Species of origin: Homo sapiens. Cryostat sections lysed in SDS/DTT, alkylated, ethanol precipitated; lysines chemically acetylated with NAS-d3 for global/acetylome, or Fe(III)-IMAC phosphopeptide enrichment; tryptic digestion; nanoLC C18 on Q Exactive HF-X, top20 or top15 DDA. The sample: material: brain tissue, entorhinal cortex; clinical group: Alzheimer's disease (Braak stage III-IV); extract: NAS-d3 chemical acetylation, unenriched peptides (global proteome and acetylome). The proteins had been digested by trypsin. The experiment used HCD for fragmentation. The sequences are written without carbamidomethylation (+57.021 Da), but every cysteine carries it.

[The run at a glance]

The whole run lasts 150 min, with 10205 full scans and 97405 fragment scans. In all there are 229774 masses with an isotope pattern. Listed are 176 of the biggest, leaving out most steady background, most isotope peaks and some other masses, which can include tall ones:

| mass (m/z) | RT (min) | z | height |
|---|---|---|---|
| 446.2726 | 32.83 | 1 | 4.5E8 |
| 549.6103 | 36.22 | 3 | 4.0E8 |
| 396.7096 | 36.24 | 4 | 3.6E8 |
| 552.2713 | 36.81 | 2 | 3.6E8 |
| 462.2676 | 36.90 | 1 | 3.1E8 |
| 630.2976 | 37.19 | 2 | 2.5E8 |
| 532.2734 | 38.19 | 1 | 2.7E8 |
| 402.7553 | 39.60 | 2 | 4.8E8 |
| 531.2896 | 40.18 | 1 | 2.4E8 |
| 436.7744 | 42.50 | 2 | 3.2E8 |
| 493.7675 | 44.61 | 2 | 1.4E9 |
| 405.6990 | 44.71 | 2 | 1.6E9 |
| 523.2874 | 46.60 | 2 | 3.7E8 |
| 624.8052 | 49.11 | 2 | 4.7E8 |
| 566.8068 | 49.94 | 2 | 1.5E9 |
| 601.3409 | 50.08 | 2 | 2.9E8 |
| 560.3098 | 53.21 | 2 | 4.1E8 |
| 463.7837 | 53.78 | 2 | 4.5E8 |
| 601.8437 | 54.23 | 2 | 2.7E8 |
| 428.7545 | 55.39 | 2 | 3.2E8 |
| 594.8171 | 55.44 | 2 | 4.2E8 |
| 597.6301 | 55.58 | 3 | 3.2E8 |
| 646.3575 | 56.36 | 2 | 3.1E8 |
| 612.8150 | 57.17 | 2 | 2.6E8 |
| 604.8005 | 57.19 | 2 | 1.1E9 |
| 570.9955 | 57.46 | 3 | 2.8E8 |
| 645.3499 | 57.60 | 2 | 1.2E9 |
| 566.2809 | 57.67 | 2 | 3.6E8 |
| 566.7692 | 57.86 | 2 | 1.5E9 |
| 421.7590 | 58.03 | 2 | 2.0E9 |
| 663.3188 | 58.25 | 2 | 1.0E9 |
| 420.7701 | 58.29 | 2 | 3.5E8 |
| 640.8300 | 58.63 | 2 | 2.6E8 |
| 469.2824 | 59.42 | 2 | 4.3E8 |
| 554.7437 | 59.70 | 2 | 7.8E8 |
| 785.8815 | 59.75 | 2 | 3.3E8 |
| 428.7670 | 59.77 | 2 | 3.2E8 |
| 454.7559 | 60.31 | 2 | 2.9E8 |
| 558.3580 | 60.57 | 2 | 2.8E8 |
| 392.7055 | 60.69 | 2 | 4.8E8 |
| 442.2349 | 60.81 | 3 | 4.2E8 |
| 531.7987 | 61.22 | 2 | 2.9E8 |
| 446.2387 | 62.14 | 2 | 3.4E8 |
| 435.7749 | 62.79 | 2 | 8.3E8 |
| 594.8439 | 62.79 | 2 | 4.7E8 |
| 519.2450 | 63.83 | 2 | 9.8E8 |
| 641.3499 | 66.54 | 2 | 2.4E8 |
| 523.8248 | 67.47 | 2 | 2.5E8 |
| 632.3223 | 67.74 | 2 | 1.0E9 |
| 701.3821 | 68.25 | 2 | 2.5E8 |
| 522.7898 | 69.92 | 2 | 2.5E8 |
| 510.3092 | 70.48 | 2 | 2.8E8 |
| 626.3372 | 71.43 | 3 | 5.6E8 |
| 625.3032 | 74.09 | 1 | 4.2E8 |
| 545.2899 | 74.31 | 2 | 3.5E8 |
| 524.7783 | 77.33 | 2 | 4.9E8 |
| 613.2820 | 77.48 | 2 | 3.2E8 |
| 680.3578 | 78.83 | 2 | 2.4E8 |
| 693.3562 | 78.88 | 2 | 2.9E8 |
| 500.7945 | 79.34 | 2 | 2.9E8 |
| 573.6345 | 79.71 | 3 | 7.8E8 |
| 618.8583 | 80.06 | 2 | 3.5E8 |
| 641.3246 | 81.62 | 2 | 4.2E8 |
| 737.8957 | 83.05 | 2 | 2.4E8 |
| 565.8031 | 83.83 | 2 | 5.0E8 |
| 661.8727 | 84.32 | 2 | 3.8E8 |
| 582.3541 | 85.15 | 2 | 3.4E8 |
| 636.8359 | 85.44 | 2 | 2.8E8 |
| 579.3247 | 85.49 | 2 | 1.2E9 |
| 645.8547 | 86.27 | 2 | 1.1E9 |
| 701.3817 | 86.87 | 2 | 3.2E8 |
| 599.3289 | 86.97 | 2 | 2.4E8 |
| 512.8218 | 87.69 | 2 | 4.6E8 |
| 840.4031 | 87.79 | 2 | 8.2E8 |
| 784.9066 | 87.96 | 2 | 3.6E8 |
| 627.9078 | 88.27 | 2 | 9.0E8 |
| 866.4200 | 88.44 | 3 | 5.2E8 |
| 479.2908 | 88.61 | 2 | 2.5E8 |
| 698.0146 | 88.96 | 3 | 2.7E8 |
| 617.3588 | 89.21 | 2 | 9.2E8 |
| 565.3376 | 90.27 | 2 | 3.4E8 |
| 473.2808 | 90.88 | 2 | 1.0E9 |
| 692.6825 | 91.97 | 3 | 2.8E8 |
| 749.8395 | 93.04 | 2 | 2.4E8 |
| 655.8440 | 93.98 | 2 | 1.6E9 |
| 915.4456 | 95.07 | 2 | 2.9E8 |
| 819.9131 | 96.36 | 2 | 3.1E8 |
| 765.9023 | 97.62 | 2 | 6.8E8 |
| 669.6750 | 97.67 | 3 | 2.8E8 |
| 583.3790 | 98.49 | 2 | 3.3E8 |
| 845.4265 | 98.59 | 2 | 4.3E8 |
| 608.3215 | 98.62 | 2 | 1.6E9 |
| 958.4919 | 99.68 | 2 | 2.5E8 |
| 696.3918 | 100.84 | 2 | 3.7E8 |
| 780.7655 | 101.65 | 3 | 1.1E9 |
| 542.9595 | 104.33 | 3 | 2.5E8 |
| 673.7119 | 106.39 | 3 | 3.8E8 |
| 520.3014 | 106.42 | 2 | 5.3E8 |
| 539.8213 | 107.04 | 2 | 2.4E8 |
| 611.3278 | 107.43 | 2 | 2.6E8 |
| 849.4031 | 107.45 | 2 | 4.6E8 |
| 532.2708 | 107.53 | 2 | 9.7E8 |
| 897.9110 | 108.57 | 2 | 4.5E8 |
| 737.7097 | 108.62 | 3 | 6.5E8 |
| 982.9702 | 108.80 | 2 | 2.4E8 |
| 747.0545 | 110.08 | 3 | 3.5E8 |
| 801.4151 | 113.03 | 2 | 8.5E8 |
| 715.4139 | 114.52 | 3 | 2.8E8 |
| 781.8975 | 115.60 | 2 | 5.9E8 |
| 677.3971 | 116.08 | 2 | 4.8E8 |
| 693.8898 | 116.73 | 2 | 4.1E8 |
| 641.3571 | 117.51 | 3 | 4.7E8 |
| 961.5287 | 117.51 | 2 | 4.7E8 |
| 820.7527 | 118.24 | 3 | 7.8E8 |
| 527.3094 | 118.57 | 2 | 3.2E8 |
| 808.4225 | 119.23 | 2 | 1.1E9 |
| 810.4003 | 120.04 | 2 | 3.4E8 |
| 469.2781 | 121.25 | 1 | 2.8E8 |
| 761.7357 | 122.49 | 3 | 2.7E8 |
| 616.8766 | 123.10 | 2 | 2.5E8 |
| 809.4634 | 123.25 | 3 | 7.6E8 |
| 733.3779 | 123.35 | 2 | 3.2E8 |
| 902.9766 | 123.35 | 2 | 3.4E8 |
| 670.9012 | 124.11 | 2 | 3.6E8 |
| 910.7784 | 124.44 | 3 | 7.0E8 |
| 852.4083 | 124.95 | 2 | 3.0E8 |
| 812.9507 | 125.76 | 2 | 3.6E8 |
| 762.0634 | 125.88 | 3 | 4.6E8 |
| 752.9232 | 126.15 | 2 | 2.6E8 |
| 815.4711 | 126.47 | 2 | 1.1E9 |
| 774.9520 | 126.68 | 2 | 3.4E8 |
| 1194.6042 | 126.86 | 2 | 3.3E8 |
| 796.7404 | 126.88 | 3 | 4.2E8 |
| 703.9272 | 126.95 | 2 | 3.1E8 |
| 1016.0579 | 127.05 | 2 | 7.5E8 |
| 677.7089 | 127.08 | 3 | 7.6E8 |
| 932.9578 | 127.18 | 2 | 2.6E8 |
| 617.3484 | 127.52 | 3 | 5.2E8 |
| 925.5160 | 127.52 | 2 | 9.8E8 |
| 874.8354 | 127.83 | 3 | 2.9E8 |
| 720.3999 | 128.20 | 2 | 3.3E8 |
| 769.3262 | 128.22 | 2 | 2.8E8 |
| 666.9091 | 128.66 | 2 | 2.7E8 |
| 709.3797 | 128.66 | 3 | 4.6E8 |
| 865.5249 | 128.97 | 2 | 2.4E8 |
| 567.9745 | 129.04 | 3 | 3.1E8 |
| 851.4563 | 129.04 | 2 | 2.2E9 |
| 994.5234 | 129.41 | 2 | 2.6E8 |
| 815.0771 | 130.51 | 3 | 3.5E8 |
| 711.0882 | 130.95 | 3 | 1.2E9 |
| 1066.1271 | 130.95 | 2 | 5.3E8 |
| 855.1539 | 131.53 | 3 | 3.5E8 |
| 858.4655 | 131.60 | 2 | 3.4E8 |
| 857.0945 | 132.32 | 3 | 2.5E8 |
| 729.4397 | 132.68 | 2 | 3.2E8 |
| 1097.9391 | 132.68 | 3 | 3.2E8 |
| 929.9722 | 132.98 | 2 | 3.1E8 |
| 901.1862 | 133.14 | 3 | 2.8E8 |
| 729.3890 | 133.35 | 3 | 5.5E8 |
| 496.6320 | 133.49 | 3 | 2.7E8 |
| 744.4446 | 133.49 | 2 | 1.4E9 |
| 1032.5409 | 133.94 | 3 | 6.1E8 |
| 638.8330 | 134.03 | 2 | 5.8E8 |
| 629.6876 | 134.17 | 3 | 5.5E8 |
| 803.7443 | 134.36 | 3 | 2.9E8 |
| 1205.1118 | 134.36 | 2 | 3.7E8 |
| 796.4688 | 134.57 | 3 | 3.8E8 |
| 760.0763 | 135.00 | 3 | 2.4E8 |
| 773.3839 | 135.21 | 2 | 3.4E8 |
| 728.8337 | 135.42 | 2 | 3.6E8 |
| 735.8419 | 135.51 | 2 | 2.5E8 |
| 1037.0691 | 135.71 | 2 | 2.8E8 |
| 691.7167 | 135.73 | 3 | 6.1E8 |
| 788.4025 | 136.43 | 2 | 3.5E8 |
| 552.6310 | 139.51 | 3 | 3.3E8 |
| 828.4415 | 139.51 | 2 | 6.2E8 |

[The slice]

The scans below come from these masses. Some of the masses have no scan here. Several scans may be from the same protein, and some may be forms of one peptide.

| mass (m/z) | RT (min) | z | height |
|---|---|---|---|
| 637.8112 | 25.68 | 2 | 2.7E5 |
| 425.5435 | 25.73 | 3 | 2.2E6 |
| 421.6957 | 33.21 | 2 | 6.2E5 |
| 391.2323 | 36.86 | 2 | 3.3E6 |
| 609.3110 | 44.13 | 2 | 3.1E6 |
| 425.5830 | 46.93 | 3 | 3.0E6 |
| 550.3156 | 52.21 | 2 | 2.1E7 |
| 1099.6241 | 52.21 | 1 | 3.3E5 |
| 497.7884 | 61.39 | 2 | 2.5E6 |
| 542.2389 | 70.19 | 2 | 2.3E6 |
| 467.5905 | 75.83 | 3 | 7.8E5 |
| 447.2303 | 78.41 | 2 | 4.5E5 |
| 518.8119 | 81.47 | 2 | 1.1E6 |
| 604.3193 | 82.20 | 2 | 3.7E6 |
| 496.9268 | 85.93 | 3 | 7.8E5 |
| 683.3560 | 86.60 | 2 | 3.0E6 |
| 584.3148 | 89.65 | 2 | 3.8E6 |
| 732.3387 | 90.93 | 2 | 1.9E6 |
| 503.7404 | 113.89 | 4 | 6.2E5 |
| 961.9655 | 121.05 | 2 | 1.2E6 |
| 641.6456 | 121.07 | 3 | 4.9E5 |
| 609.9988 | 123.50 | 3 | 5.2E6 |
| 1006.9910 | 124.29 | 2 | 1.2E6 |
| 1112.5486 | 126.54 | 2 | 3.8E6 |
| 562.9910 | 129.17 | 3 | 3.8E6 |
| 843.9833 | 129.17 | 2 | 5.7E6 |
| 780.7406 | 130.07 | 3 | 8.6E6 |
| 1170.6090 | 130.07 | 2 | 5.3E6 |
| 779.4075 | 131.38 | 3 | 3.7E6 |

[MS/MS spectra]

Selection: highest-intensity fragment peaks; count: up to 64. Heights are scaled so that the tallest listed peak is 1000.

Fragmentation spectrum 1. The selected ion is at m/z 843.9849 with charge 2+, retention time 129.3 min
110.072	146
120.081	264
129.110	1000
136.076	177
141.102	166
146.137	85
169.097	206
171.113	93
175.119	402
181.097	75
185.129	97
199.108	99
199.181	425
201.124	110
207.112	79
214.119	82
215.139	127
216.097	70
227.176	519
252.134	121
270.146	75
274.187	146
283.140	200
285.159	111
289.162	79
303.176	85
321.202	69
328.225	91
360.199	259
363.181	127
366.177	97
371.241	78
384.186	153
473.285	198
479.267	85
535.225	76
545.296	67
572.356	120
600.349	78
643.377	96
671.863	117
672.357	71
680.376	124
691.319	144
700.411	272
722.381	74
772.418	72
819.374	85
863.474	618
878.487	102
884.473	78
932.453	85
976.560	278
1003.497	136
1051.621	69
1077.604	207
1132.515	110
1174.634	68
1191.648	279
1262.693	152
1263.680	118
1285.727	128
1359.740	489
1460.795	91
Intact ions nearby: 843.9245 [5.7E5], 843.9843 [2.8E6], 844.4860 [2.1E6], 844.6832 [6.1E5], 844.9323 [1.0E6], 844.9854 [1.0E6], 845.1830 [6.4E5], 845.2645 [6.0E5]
Likeliest peptide: ILTPANTLYQVIANR [firm, 99%]
What each peak is: 863.474 [y(7)], 227.176 [b(2)], 1359.740 [y(12)], 199.181 [a(2)], 175.119 [y(1)], 1191.648 [y(10)], 976.560 [y(8)], 700.411 [y(6)], 360.199 [y(3)], 1077.604 [y(9)], 169.097 [internal PA], 283.140 [internal PAN], 473.285 [y(4)], 136.076 [Y immonium], 141.102 [internal PA-CO], 384.186 [internal TPAN], 1262.693 [y(11)], 215.139 [internal LT], 680.376 [y(12)^2], 252.134 [internal TPA-H2O], 572.356 [y(5)], 671.863 [y(12)-NH3^2], 199.108 [internal TP], 185.129 [internal IA], 171.113 [internal TP-CO], 328.225 [b(3)], 1460.795 [y(13)], 289.162 [y(2)], 270.146 [internal TPA], 181.097 [internal TP-H2O], 722.381 [y(13)-NH3^2], 216.097 [internal NT], 1174.634 [y(10)-NH3]

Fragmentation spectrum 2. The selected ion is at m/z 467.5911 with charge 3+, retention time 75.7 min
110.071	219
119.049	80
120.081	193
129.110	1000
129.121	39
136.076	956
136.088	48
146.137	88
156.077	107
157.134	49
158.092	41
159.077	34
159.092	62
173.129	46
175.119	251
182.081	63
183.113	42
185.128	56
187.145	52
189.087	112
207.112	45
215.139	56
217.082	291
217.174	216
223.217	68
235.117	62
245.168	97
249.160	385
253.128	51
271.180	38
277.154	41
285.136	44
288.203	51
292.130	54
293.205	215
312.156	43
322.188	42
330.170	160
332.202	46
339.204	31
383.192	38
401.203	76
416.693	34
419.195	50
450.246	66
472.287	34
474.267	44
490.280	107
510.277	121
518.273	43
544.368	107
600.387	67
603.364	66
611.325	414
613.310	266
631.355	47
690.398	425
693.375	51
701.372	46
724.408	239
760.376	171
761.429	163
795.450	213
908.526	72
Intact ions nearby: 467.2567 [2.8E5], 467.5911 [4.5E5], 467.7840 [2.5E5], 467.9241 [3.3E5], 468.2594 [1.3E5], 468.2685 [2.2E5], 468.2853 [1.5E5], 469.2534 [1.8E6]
Likeliest peptide: YISELAITTRPH [firm, 99%]
What each peak is: 136.076 [Y immonium], 611.325 [y(5)], 249.160 [a(2)], 724.408 [y(6)], 110.071 [H immonium], 795.450 [y(7)], 510.277 [y(4)], 156.077 [y(1)], 401.203 [internal SELA], 908.526 [y(8)], 235.117 [y(2)-H2O], 253.128 [y(2)], 277.154 [b(2)], 472.287 [internal ITTR]

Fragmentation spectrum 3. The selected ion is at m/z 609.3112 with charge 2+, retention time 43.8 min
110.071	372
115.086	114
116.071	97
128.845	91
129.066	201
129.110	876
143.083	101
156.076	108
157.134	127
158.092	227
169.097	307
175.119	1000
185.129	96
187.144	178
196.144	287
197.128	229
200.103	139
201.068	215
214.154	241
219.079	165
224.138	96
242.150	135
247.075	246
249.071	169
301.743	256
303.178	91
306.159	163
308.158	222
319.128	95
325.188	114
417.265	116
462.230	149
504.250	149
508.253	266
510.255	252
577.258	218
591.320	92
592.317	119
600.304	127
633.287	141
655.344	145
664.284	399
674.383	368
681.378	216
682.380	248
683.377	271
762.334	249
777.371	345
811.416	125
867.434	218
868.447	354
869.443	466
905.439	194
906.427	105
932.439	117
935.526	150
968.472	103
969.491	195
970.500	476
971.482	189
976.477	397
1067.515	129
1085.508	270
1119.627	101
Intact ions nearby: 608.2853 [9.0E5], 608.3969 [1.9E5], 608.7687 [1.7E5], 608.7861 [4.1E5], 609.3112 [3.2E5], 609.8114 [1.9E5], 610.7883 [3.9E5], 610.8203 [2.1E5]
Likeliest peptide: LAQQISDEASR [good, 95%]
What each peak is: 175.119 [y(1)], 664.284 [y(6)], 777.371 [y(7)], 158.092 [y(1)-NH3], 577.258 [y(5)], 867.434 [b(8)-H2O], 905.439 [y(8)], 462.230 [y(4)], 157.134 [a(2)], 600.304 [precursor-H2O^2], 185.129 [b(2)]

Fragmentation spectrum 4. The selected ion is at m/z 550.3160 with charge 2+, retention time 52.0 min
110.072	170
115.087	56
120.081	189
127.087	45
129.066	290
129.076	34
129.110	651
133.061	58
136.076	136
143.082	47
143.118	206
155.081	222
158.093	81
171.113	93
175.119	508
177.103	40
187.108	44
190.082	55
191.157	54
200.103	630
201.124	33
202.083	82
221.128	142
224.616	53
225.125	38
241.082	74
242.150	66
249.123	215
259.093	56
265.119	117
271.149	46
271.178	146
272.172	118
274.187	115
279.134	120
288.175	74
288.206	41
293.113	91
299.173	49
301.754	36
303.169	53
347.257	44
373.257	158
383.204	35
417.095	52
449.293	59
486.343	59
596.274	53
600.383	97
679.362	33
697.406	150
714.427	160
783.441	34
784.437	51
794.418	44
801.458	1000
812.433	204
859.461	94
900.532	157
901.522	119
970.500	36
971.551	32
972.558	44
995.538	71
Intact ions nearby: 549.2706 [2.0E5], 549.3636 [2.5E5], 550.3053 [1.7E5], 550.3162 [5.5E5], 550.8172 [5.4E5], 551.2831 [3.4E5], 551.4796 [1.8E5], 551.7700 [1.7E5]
Likeliest peptide: GAAVSNNIVVR [firm, 99%]
What each peak is: 801.458 [y(7)], 200.103 [b(3)], 175.119 [y(1)], 129.066 [b(2)], 143.118 [internal AV-CO], 714.427 [y(6)], 373.257 [y(3)], 900.532 [y(8)], 697.406 [y(6)-NH3], 271.178 [a(4)], 274.187 [y(2)], 600.383 [y(5)], 171.113 [internal AV], 202.083 [internal SN], 158.093 [y(1)-NH3], 242.150 [internal AAV], 486.343 [y(4)], 115.087 [internal AA-CO], 596.274 [b(7)-H2O], 784.437 [y(7)-NH3], 299.173 [b(4)], 143.082 [internal AA], 187.108 [internal VS], 783.441 [y(7)-H2O]

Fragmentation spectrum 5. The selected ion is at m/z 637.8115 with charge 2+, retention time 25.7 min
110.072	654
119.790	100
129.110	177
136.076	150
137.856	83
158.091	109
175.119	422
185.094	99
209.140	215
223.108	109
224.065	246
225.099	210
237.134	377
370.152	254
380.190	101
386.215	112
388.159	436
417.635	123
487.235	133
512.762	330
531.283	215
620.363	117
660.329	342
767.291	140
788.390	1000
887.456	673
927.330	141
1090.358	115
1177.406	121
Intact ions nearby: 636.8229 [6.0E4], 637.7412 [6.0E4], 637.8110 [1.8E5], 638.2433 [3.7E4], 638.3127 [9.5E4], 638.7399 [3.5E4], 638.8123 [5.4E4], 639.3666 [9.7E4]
Likeliest peptide: YSHVQEVQER [firm, 98%]
What each peak is: 788.390 [y(6)], 887.456 [y(7)], 110.072 [H immonium], 388.159 [b(3)], 175.119 [y(1)], 237.134 [internal HV], 660.329 [y(5)], 512.762 [y(8)^2], 370.152 [b(3)-H2O], 209.140 [internal HV-CO], 531.283 [y(4)], 225.099 [internal SH], 136.076 [Y immonium], 487.235 [b(4)], 158.091 [y(1)-NH3], 223.108 [a(2)]

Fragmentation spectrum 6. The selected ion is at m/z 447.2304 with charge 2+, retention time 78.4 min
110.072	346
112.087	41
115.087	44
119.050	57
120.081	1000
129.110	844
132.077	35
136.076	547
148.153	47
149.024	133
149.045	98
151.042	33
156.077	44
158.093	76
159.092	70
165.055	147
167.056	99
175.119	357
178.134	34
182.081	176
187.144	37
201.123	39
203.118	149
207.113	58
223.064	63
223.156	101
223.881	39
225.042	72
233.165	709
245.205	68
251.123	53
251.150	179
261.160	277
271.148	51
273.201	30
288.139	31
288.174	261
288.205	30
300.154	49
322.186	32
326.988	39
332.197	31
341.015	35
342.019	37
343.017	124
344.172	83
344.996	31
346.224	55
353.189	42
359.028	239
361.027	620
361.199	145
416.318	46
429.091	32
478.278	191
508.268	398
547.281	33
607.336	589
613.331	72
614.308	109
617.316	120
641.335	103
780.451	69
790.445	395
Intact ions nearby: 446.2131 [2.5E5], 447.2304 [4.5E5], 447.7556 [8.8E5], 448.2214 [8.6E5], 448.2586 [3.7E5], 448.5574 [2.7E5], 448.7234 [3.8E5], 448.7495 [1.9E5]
Likeliest peptide: HLLNYAY [tentative, 40%]
What each peak is: 136.076 [Y immonium], 110.072 [H immonium], 478.278 [b(4)], 251.150 [b(2)], 182.081 [y(1)], 641.335 [b(5)], 223.156 [a(2)], 346.224 [b(3)-H2O]

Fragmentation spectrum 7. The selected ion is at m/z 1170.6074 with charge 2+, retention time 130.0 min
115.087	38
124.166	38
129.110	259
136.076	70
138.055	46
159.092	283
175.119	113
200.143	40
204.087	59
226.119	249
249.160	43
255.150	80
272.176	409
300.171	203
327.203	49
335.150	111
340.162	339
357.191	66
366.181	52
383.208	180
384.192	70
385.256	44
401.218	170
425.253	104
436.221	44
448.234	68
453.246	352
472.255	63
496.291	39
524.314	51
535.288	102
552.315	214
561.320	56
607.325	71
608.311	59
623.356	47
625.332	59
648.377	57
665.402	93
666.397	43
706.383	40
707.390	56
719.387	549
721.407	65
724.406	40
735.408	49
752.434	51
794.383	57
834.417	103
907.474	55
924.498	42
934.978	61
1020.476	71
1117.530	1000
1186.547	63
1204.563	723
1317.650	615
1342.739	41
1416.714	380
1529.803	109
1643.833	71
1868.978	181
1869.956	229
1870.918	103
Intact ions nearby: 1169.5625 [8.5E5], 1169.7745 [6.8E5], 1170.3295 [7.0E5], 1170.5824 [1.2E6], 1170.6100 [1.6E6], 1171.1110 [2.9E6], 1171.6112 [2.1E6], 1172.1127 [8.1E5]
Likeliest peptide: WITAPQNLVLSPGEDGTLICR [firm, 99%]
What each peak is: 1117.530 [y(10)], 1204.563 [y(11)], 1317.650 [y(12)], 719.387 [y(6)], 272.176 [a(2)], 1416.714 [y(13)], 453.246 [internal PQNL], 340.162 [internal PQN], 159.092 [W immonium], 226.119 [internal PQ], 552.315 [internal PQNLV], 300.171 [b(2)], 383.208 [b(3)-H2O], 401.218 [b(3)], 175.119 [y(1)], 335.150 [y(2)], 1529.803 [y(14)], 834.417 [y(7)], 665.402 [internal PQNLVL], 1643.833 [y(15)], 1020.476 [y(9)], 448.234 [y(3)], 472.255 [b(4)], 1186.547 [y(11)-H2O], 934.978 [y(17)^2], 794.383 [b(7)-NH3], 561.320 [y(4)], 907.474 [b(8)-NH3], 327.203 [internal NLV], 924.498 [b(8)]

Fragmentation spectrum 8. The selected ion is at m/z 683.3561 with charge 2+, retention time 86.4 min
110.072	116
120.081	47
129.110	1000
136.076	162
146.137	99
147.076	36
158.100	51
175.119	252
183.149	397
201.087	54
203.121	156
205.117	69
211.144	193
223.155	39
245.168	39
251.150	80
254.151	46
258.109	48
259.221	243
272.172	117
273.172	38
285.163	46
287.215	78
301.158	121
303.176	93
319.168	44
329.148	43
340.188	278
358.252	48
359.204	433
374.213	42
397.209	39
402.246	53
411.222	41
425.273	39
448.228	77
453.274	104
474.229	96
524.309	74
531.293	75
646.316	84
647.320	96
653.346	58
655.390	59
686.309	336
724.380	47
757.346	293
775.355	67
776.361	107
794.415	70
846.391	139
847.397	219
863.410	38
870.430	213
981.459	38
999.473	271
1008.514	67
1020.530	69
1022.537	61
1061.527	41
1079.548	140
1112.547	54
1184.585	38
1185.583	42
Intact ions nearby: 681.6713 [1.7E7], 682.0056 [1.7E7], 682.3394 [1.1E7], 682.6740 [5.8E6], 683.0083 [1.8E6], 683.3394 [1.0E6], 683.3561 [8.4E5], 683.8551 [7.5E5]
Likeliest peptide: GVPIEIAPDDPSR [firm, 99%]
What each peak is: 359.204 [y(3)], 686.309 [y(6)], 757.346 [y(7)], 340.188 [internal PIE], 999.473 [y(9)], 175.119 [y(1)], 870.430 [y(8)], 453.274 [internal PIEI], 474.229 [y(4)], 524.309 [internal PIEIA], 1112.547 [y(10)], 254.151 [b(3)], 411.222 [internal EIAP], 397.209 [internal IAPD], 981.459 [y(9)-H2O]

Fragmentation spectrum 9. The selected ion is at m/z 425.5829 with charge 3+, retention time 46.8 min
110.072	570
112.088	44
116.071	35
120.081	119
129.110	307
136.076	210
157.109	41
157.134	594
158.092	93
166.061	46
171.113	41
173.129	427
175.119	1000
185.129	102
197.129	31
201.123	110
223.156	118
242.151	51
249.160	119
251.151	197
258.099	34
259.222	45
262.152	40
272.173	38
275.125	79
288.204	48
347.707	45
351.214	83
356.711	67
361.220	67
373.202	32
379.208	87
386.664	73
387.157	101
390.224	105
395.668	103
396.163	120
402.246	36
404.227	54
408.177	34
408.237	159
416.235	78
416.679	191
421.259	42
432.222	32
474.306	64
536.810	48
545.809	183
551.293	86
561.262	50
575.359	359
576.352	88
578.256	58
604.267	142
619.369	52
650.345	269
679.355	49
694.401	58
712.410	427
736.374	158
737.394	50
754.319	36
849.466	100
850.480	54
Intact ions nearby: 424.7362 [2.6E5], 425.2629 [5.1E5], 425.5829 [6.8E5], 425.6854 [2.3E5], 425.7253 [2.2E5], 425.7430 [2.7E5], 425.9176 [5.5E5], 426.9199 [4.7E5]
Likeliest peptide: ALGAIHHTISVR [firm, 99%]
What each peak is: 175.119 [y(1)], 157.134 [a(2)], 110.072 [H immonium], 173.129 [internal IS-CO], 712.410 [y(6)], 575.359 [y(5)], 251.151 [internal IH], 545.809 [y(10)^2], 223.156 [internal IH-CO], 201.123 [internal IS], 185.129 [b(2)], 849.466 [y(7)], 158.092 [y(1)-NH3], 379.208 [internal GAIH], 275.125 [internal HH], 416.235 [y(7)-H2O^2], 356.711 [y(6)^2], 361.220 [y(3)], 474.306 [y(4)], 694.401 [y(6)-H2O], 242.151 [b(3)], 536.810 [y(10)-H2O^2], 347.707 [y(6)-H2O^2], 112.088 [R-NH3 immonium], 171.113 [internal LG], 157.109 [y(1)-H2O]

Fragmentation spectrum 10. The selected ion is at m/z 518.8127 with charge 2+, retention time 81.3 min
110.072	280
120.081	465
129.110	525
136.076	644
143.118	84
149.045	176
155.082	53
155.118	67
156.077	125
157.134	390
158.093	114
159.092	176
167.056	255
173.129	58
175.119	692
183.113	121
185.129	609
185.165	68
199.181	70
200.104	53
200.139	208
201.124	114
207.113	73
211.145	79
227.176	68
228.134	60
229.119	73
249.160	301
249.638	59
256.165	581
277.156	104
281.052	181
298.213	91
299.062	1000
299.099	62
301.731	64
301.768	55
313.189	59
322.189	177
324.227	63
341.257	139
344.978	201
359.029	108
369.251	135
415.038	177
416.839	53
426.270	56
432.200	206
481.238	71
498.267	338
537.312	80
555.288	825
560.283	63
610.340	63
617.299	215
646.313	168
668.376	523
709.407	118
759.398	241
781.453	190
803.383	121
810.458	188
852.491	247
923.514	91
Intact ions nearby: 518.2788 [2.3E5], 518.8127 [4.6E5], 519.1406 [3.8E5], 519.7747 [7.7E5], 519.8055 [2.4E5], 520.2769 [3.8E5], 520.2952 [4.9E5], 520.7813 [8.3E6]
Likeliest peptide: LAALLGPPER [firm, 99%]
What each peak is: 555.288 [y(5)], 175.119 [y(1)], 185.129 [b(2)], 256.165 [b(3)], 668.376 [y(6)], 157.134 [a(2)], 498.267 [y(4)], 852.491 [y(8)], 781.453 [y(7)], 341.257 [a(4)], 369.251 [b(4)], 158.093 [y(1)-NH3], 298.213 [internal ALL], 481.238 [y(4)-NH3]

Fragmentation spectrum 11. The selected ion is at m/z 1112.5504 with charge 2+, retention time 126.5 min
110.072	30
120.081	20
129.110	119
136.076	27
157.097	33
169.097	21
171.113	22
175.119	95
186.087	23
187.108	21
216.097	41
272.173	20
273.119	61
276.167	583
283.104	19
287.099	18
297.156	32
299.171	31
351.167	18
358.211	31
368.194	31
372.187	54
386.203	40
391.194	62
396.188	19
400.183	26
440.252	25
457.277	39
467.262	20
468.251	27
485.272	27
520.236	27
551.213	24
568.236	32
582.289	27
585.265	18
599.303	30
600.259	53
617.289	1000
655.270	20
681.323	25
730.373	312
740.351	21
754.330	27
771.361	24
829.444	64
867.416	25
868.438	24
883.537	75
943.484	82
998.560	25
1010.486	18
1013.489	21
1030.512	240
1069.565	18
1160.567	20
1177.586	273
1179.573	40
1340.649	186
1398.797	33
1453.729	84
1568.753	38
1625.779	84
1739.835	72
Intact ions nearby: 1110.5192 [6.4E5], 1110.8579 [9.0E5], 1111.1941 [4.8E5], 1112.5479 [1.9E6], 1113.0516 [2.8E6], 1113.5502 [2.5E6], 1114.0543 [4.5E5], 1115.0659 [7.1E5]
Likeliest peptide: VSQGLNGDLYFSNVLPEDTR [firm, 99%]
What each peak is: 617.289 [y(5)], 276.167 [y(2)], 730.373 [y(6)], 1177.586 [y(10)], 1030.512 [y(9)], 1340.649 [y(11)], 175.119 [y(1)], 1625.779 [y(14)], 1453.729 [y(12)], 943.484 [y(8)], 1739.835 [y(15)], 829.444 [y(7)], 391.194 [y(3)], 273.119 [internal SQG], 372.187 [b(4)], 600.259 [y(5)-NH3], 216.097 [internal SQ], 386.203 [internal SQGL], 457.277 [a(5)], 1568.753 [y(13)], 297.156 [b(3)-H2O], 299.171 [internal QGL], 582.289 [b(6)-NH3], 136.076 [Y immonium], 485.272 [b(5)], 520.236 [y(4)], 754.330 [b(8)-NH3], 400.183 [internal LNGD], 867.416 [b(9)-NH3], 771.361 [b(8)], 186.087 [internal QG], 171.113 [internal GL], 169.097 [b(2)-H2O], 187.108 [b(2)], 1013.489 [y(9)-NH3], 467.262 [b(5)-H2O], 1160.567 [y(10)-NH3], 120.081 [F immonium], 287.099 [internal NGD], 1010.486 [y(18)-H2O^2]

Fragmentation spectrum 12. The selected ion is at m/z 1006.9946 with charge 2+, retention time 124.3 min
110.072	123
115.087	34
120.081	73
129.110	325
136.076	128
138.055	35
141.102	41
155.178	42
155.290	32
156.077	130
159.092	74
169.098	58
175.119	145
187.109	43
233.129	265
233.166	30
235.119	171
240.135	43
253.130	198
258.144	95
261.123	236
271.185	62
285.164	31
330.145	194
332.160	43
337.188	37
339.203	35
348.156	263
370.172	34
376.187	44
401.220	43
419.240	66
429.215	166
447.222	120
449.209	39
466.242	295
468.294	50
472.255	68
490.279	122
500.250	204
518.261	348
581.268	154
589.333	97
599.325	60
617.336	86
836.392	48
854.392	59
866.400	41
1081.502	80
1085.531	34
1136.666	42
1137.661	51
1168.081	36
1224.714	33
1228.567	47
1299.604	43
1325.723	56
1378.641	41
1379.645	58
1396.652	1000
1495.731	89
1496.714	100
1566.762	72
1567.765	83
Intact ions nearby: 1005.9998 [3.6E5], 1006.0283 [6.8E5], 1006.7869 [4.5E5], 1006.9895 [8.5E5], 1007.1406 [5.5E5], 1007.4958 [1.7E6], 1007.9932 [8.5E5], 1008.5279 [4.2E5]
Likeliest peptide: PYSVAVPAFSQGLDDYGAR [firm, 99%]
What each peak is: 1396.652 [y(13)], 518.261 [b(5)], 466.242 [y(4)], 233.129 [a(2)], 348.156 [b(3)], 261.123 [b(2)], 500.250 [b(5)-H2O], 330.145 [b(3)-H2O], 429.215 [b(4)-H2O], 581.268 [y(5)], 175.119 [y(1)], 136.076 [Y immonium], 447.222 [b(4)], 589.333 [a(6)], 258.144 [internal SVA], 1495.731 [y(14)], 617.336 [b(6)], 1567.765 [y(15) M+1], 1081.502 [y(10)], 120.081 [F immonium], 1566.762 [y(15)], 599.325 [b(6)-H2O], 169.098 [internal PA], 1379.645 [y(13)-NH3], 1228.567 [y(11)], 187.109 [internal SV], 1299.604 [y(12)], 240.135 [internal SVA-H2O], 1378.641 [y(13)-H2O], 141.102 [internal PA-CO], 866.400 [y(8)], 449.209 [y(4)-NH3], 339.203 [internal AVPA]

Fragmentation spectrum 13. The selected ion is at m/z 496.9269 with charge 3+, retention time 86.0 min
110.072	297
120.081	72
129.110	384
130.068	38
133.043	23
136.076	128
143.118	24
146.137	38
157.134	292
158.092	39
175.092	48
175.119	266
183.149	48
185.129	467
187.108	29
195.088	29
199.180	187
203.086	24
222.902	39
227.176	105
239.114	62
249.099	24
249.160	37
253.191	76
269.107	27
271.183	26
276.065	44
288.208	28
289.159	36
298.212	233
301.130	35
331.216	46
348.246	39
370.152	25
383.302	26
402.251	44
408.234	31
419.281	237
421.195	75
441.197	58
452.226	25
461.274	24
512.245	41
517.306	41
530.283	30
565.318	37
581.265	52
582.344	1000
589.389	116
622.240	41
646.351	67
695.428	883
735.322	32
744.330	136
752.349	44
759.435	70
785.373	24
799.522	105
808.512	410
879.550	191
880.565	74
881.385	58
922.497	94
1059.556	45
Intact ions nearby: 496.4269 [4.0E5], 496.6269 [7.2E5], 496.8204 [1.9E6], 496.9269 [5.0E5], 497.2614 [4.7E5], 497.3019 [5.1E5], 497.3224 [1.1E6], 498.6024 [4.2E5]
Likeliest peptide: MAVQHYIETLQR [good, 95%]
What each peak is: 110.072 [H immonium], 175.119 [y(1)], 136.076 [Y immonium], 922.497 [y(7)], 759.435 [y(6)], 646.351 [y(5)], 175.092 [a(2)], 1059.556 [y(8)], 517.306 [y(4)], 158.092 [y(1)-NH3], 530.283 [y(8)^2], 203.086 [b(2)]

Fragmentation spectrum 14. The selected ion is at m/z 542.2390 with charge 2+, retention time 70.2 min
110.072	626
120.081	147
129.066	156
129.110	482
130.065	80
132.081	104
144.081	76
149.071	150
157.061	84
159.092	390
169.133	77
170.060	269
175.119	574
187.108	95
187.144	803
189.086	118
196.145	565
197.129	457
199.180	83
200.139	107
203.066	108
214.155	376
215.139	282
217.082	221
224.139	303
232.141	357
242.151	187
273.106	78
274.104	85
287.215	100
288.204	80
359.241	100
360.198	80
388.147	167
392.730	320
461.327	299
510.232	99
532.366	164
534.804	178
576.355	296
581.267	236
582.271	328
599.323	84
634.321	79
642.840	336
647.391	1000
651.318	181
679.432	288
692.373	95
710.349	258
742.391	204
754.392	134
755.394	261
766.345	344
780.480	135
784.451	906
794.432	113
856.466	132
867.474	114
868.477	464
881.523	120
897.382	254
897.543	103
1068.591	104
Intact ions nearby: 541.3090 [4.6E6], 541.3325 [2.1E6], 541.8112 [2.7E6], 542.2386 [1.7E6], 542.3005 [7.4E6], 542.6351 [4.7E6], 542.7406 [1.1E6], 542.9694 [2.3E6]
Likeliest peptide: WMDNSFQR [fair, 80%]
What each peak is: 175.119 [y(1)], 159.092 [W immonium], 766.345 [y(6)], 897.382 [y(7)], 651.318 [y(5)], 120.081 [F immonium]

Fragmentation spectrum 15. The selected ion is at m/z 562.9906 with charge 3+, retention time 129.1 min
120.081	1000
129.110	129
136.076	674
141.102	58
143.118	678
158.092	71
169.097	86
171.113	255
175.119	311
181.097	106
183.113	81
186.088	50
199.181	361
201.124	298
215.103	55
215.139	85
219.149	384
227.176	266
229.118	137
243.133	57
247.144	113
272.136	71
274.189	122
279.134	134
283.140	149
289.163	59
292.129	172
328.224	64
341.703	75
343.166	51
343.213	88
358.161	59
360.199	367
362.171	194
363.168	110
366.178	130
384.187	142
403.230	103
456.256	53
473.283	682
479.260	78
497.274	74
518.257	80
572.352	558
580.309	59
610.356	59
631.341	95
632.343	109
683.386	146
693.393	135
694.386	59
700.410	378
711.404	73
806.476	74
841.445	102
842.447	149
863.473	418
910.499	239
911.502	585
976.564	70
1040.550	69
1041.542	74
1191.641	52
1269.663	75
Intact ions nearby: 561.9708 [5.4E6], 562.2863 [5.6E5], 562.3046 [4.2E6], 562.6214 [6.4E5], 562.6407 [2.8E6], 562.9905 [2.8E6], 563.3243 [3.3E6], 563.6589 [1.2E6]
The same neutral mass as scan 1, in a different charge state and at about the same time. The peaks in common include scan 1's y(2), y(3), y(4), y(5), y(6), y(7), y(8) and y(10).
Likeliest peptide: ILTPANTLYQVIANR [firm, 99%]
What each peak is: 473.283 [y(4)], 136.076 [Y immonium], 572.352 [y(5)], 863.473 [y(7)], 700.410 [y(6)], 360.199 [y(3)], 199.181 [a(2)], 175.119 [y(1)], 227.176 [b(2)], 292.129 [internal YQ], 283.140 [internal PAN], 683.386 [y(6)-NH3], 384.187 [internal TPAN], 693.393 [b(7)-H2O], 169.097 [internal PA], 215.139 [internal LT], 497.274 [internal PANTL], 806.476 [b(8)-H2O], 711.404 [b(7)], 158.092 [y(1)-NH3], 272.136 [y(2)-NH3], 976.564 [y(8)], 328.224 [b(3)], 610.356 [b(6)], 289.163 [y(2)], 141.102 [internal PA-CO], 456.256 [y(4)-NH3], 1191.641 [y(10)], 186.088 [internal AN]

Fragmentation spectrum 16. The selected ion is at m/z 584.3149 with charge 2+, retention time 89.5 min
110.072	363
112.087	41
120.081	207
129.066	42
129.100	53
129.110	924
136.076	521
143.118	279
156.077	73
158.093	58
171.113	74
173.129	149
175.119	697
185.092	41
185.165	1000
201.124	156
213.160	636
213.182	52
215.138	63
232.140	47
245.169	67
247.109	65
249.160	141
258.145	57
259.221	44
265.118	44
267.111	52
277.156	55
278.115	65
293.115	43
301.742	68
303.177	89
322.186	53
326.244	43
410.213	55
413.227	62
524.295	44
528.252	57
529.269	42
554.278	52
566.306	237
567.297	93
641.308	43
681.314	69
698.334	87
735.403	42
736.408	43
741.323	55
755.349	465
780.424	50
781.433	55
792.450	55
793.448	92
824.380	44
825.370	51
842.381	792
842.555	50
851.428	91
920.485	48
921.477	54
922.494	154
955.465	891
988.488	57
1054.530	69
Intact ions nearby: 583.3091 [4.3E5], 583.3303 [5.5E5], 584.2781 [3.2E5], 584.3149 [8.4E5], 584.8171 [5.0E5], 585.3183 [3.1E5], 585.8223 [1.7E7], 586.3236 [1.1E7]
Likeliest peptide: IVLSGGSTMFR [firm, 99%]
What each peak is: 185.165 [a(2)], 955.465 [y(9)], 842.381 [y(8)], 175.119 [y(1)], 213.160 [b(2)], 755.349 [y(7)], 120.081 [F immonium], 201.124 [internal LS], 173.129 [internal LS-CO], 698.334 [y(6)], 1054.530 [y(10)], 158.093 [y(1)-NH3], 258.145 [internal LSG], 322.186 [y(2)], 554.278 [y(4)], 824.380 [y(8)-H2O], 326.244 [b(3)], 641.308 [y(5)], 112.087 [R-NH3 immonium]

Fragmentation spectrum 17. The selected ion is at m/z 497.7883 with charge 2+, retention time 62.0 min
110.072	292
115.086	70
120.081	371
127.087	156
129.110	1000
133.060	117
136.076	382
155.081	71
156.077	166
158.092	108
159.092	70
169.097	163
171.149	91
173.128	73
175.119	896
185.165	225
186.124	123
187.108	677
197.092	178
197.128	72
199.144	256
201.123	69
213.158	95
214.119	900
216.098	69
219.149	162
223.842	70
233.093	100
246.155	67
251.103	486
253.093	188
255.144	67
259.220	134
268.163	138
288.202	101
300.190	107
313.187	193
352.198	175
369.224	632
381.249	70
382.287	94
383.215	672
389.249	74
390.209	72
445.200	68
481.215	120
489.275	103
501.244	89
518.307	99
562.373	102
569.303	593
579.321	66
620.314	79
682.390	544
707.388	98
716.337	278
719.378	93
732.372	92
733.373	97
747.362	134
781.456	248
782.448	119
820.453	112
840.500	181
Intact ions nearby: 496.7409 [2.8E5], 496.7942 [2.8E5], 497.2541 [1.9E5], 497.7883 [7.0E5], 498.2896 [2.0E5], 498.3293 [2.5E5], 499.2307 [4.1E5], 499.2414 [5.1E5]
Likeliest peptide: VNVLAEPPR [firm, 99%]
What each peak is: 214.119 [b(2)], 175.119 [y(1)], 369.224 [y(3)], 569.303 [y(5)], 682.390 [y(6)], 781.456 [y(7)], 313.187 [b(3)], 197.092 [b(2)-NH3], 352.198 [y(3)-NH3], 186.124 [a(2)], 820.453 [b(8)], 158.092 [y(1)-NH3], 489.275 [precursor-NH3^2], 255.144 [y(2)-NH3]

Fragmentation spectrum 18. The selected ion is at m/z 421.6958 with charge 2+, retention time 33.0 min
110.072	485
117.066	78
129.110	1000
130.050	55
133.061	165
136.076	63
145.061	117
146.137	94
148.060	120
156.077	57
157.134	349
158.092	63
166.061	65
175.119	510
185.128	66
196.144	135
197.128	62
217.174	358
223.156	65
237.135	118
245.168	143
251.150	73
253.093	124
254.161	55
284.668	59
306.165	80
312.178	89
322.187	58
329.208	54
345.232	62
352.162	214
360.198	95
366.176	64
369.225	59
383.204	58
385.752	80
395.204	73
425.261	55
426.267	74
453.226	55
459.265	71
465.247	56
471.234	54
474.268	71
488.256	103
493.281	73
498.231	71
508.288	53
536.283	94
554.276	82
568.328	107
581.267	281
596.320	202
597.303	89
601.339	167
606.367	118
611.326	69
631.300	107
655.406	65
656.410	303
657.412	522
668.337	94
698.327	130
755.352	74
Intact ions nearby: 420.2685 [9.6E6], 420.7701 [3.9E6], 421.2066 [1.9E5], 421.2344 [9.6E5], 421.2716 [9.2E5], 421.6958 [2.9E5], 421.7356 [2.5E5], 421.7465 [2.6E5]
Compared with scan 16, the neutral mass is about 325.24 Da lighter. The peaks in common include scan 16's y(1), y(2), y(4), y(6) and y(7).
Likeliest peptide: SGGSTMFR [good, 90%]
What each peak is: 175.119 [y(1)], 698.327 [y(6)], 145.061 [b(2)], 554.276 [y(4)], 117.066 [a(2)], 755.352 [y(7)], 158.092 [y(1)-NH3], 322.187 [y(2)], 453.226 [y(3)]

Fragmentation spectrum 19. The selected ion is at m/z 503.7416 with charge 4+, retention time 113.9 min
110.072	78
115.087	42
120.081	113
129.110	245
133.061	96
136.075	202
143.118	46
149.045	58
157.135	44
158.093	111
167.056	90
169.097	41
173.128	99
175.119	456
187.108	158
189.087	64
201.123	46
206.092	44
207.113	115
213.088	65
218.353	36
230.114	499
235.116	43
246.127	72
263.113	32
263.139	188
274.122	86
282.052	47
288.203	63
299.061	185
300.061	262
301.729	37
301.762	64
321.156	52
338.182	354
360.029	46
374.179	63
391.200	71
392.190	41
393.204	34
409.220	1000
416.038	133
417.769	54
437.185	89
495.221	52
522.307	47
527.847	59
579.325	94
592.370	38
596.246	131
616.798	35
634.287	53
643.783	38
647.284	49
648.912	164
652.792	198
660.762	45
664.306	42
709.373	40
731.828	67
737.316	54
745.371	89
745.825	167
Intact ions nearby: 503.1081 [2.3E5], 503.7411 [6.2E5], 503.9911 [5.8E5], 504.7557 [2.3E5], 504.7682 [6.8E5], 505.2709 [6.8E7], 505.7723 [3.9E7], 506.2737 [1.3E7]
Likeliest peptide: not identified

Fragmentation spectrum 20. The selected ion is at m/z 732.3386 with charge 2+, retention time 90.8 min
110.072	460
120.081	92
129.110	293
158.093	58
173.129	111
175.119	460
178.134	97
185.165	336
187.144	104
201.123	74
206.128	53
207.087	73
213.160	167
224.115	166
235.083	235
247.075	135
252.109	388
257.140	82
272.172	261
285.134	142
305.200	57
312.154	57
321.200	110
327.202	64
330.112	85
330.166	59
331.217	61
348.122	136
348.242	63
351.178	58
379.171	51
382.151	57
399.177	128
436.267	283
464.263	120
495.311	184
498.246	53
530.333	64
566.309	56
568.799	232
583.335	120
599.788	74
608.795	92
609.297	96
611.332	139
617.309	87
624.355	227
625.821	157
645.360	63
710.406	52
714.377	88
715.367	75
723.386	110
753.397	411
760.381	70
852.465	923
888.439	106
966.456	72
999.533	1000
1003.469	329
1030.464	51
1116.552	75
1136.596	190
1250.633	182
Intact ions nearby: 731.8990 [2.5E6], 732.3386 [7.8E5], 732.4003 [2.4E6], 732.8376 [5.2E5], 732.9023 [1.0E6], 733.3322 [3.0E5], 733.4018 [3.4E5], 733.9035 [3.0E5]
Likeliest peptide: MDTIDQDDELIR [firm, 99%]
What each peak is: 175.119 [y(1)], 1003.469 [y(8)], 348.122 [b(3)], 247.075 [b(2)], 888.439 [y(7)], 609.297 [y(10)^2], 330.112 [b(3)-H2O], 1116.552 [y(9)], 760.381 [y(6)], 530.333 [y(4)], 645.360 [y(5)], 158.093 [y(1)-NH3]

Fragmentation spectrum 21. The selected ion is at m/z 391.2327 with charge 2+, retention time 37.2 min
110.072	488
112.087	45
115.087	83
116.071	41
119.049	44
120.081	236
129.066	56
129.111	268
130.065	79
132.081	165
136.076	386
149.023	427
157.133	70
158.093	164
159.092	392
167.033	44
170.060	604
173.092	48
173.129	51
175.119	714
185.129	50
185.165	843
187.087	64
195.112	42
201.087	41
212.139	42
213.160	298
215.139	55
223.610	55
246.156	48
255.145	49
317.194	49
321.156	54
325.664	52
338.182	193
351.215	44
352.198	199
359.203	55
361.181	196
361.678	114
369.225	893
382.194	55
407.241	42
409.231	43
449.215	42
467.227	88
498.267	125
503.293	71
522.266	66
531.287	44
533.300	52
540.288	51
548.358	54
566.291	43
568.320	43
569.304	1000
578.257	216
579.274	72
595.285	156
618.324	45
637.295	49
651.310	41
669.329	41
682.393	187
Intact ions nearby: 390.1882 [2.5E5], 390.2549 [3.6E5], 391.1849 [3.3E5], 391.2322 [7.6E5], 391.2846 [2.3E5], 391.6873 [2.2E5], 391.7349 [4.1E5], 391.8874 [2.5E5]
Relative to scan 17, this peptide measures about 213.11 Da lighter. Shared peaks include that scan's y(1), y(3), y(5) and y(6).
Likeliest peptide: VLAEPPR [firm, 98%]
What each peak is: 569.304 [y(5)], 369.225 [y(3)], 185.165 [a(2)], 175.119 [y(1)], 213.160 [b(2)], 352.198 [y(3)-NH3], 682.393 [y(6)], 158.093 [y(1)-NH3], 498.267 [y(4)], 157.133 [internal LA-CO], 185.129 [internal LA], 255.145 [y(2)-NH3], 173.092 [internal AE-CO], 112.087 [R-NH3 immonium], 351.215 [y(3)-H2O], 195.112 [internal PP], 201.087 [internal AE]

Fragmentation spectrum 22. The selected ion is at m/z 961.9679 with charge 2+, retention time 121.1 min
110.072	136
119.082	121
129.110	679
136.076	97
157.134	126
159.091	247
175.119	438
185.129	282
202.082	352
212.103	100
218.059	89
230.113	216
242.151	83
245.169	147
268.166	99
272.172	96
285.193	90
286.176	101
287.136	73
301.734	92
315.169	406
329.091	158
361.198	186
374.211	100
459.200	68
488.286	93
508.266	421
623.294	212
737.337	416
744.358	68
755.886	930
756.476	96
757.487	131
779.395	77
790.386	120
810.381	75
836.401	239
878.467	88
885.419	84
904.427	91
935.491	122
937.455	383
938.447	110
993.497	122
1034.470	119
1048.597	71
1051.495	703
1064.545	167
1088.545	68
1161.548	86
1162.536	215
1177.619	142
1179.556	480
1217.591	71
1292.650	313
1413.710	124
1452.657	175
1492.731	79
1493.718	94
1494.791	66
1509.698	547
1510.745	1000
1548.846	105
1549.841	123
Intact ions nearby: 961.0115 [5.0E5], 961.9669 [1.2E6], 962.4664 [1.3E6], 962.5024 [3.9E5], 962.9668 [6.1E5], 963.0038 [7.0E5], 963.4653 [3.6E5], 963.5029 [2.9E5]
Likeliest peptide: IATQGCLQNTVNDFWR [firm, 99%]
What each peak is: 1051.495 [y(8)], 1509.698 [y(12)], 1179.556 [y(9)], 175.119 [y(1)], 508.266 [y(3)], 737.337 [y(5)], 315.169 [internal NTV], 937.455 [y(7)], 1292.650 [y(10)], 185.129 [b(2)], 159.091 [W immonium], 836.401 [y(6)], 230.113 [internal TQ], 1162.536 [y(9)-NH3], 623.294 [y(4)], 361.198 [y(2)], 1452.657 [y(11)], 157.134 [a(2)], 1034.470 [y(8)-NH3], 286.176 [b(3)], 212.103 [internal TQ-H2O], 268.166 [b(3)-H2O], 218.059 [internal GC], 1161.548 [y(9)-H2O], 242.151 [internal LQ], 810.381 [y(13)-H2O^2], 287.136 [internal TQG], 459.200 [internal QGCL]

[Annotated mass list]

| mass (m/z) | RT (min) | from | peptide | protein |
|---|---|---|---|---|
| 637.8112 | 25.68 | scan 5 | YSHVQEVQER | USP9X (or a close relative) |
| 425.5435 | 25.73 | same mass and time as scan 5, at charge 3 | YSHVQEVQER | USP9X (or a close relative) |
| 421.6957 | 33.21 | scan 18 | SGGSTMFR | ACTR3 (or a close relative) |
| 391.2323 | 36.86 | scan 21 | VLAEPPR | NRCAM |
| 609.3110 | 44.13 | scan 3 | LAQQISDEASR | USP9X |
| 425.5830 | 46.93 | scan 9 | ALGAIHHTISVR | NRCAM |
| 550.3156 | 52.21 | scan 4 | GAAVSNNIVVR | NRCAM |
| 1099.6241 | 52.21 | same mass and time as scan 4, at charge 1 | GAAVSNNIVVR | NRCAM |
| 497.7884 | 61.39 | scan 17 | VNVLAEPPR | NRCAM |
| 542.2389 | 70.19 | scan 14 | WMDNSFQR (uncertain) | NRCAM, if the peptide is right |
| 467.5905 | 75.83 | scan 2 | YISELAITTRPH | USP9X |
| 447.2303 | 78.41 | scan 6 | HLLNYAY (only a guess) | USP9X (or a close relative), if the peptide is right |
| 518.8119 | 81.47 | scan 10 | LAALLGPPER | CMPK2 |
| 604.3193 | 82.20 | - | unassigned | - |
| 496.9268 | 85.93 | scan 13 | MAVQHYIETLQR | PTPN11 |
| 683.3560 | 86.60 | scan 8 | GVPIEIAPDDPSR | NRCAM |
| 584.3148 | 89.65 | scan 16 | IVLSGGSTMFR | ACTR3 |
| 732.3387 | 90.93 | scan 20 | MDTIDQDDELIR | USP9X |
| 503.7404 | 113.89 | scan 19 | unassigned | - |
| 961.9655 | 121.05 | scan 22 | IATQGCLQNTVNDFWR | PTPN11 |
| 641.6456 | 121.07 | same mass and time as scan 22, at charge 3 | IATQGCLQNTVNDFWR | PTPN11 |
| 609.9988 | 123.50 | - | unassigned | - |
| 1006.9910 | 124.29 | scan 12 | PYSVAVPAFSQGLDDYGAR | BAIAP2 |
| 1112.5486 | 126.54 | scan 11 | VSQGLNGDLYFSNVLPEDTR | NRCAM |
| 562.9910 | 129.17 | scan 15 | ILTPANTLYQVIANR | NRCAM |
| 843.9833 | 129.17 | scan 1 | ILTPANTLYQVIANR | NRCAM |
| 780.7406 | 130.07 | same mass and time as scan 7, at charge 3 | WITAPQNLVLSPGEDGTLICR | NRCAM |
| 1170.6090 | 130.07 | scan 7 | WITAPQNLVLSPGEDGTLICR | NRCAM |
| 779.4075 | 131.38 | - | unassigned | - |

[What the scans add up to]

- Scans 1, 4, 7, 8, 9, 11, 15, 17 and 21: 8 peptides of Neuronal cell adhesion molecule (NRCAM, Q92823). These scans cover residues 130-140, 194-213, 345-356, 363-383, 398-410 and 447-470 of its 1304 residues. Scan 14 may belong here too.
- Scans 2, 3, 5 and 20: 4 peptides of Ubiquitin carboxyl-terminal hydrolase 9X (USP9X, Q93008). These scans cover residues 648-657, 1221-1231 and 1956-1979 of its 2554 residues. 1 of the peptides could also come from a close relative. Scan 6 may belong here too.
- Scans 13 and 22: 2 peptides of Tyrosine-protein phosphatase non-receptor type 11 (PTPN11, Q06124). These scans cover residues 328-343 and 516-527 of its 593 residues.
- Scans 16 and 18: 2 peptides of Actin-related protein 3 (ACTR3, P61158). These scans cover residues 319-329 of its 418 residues. 1 of the peptides could also come from a close relative.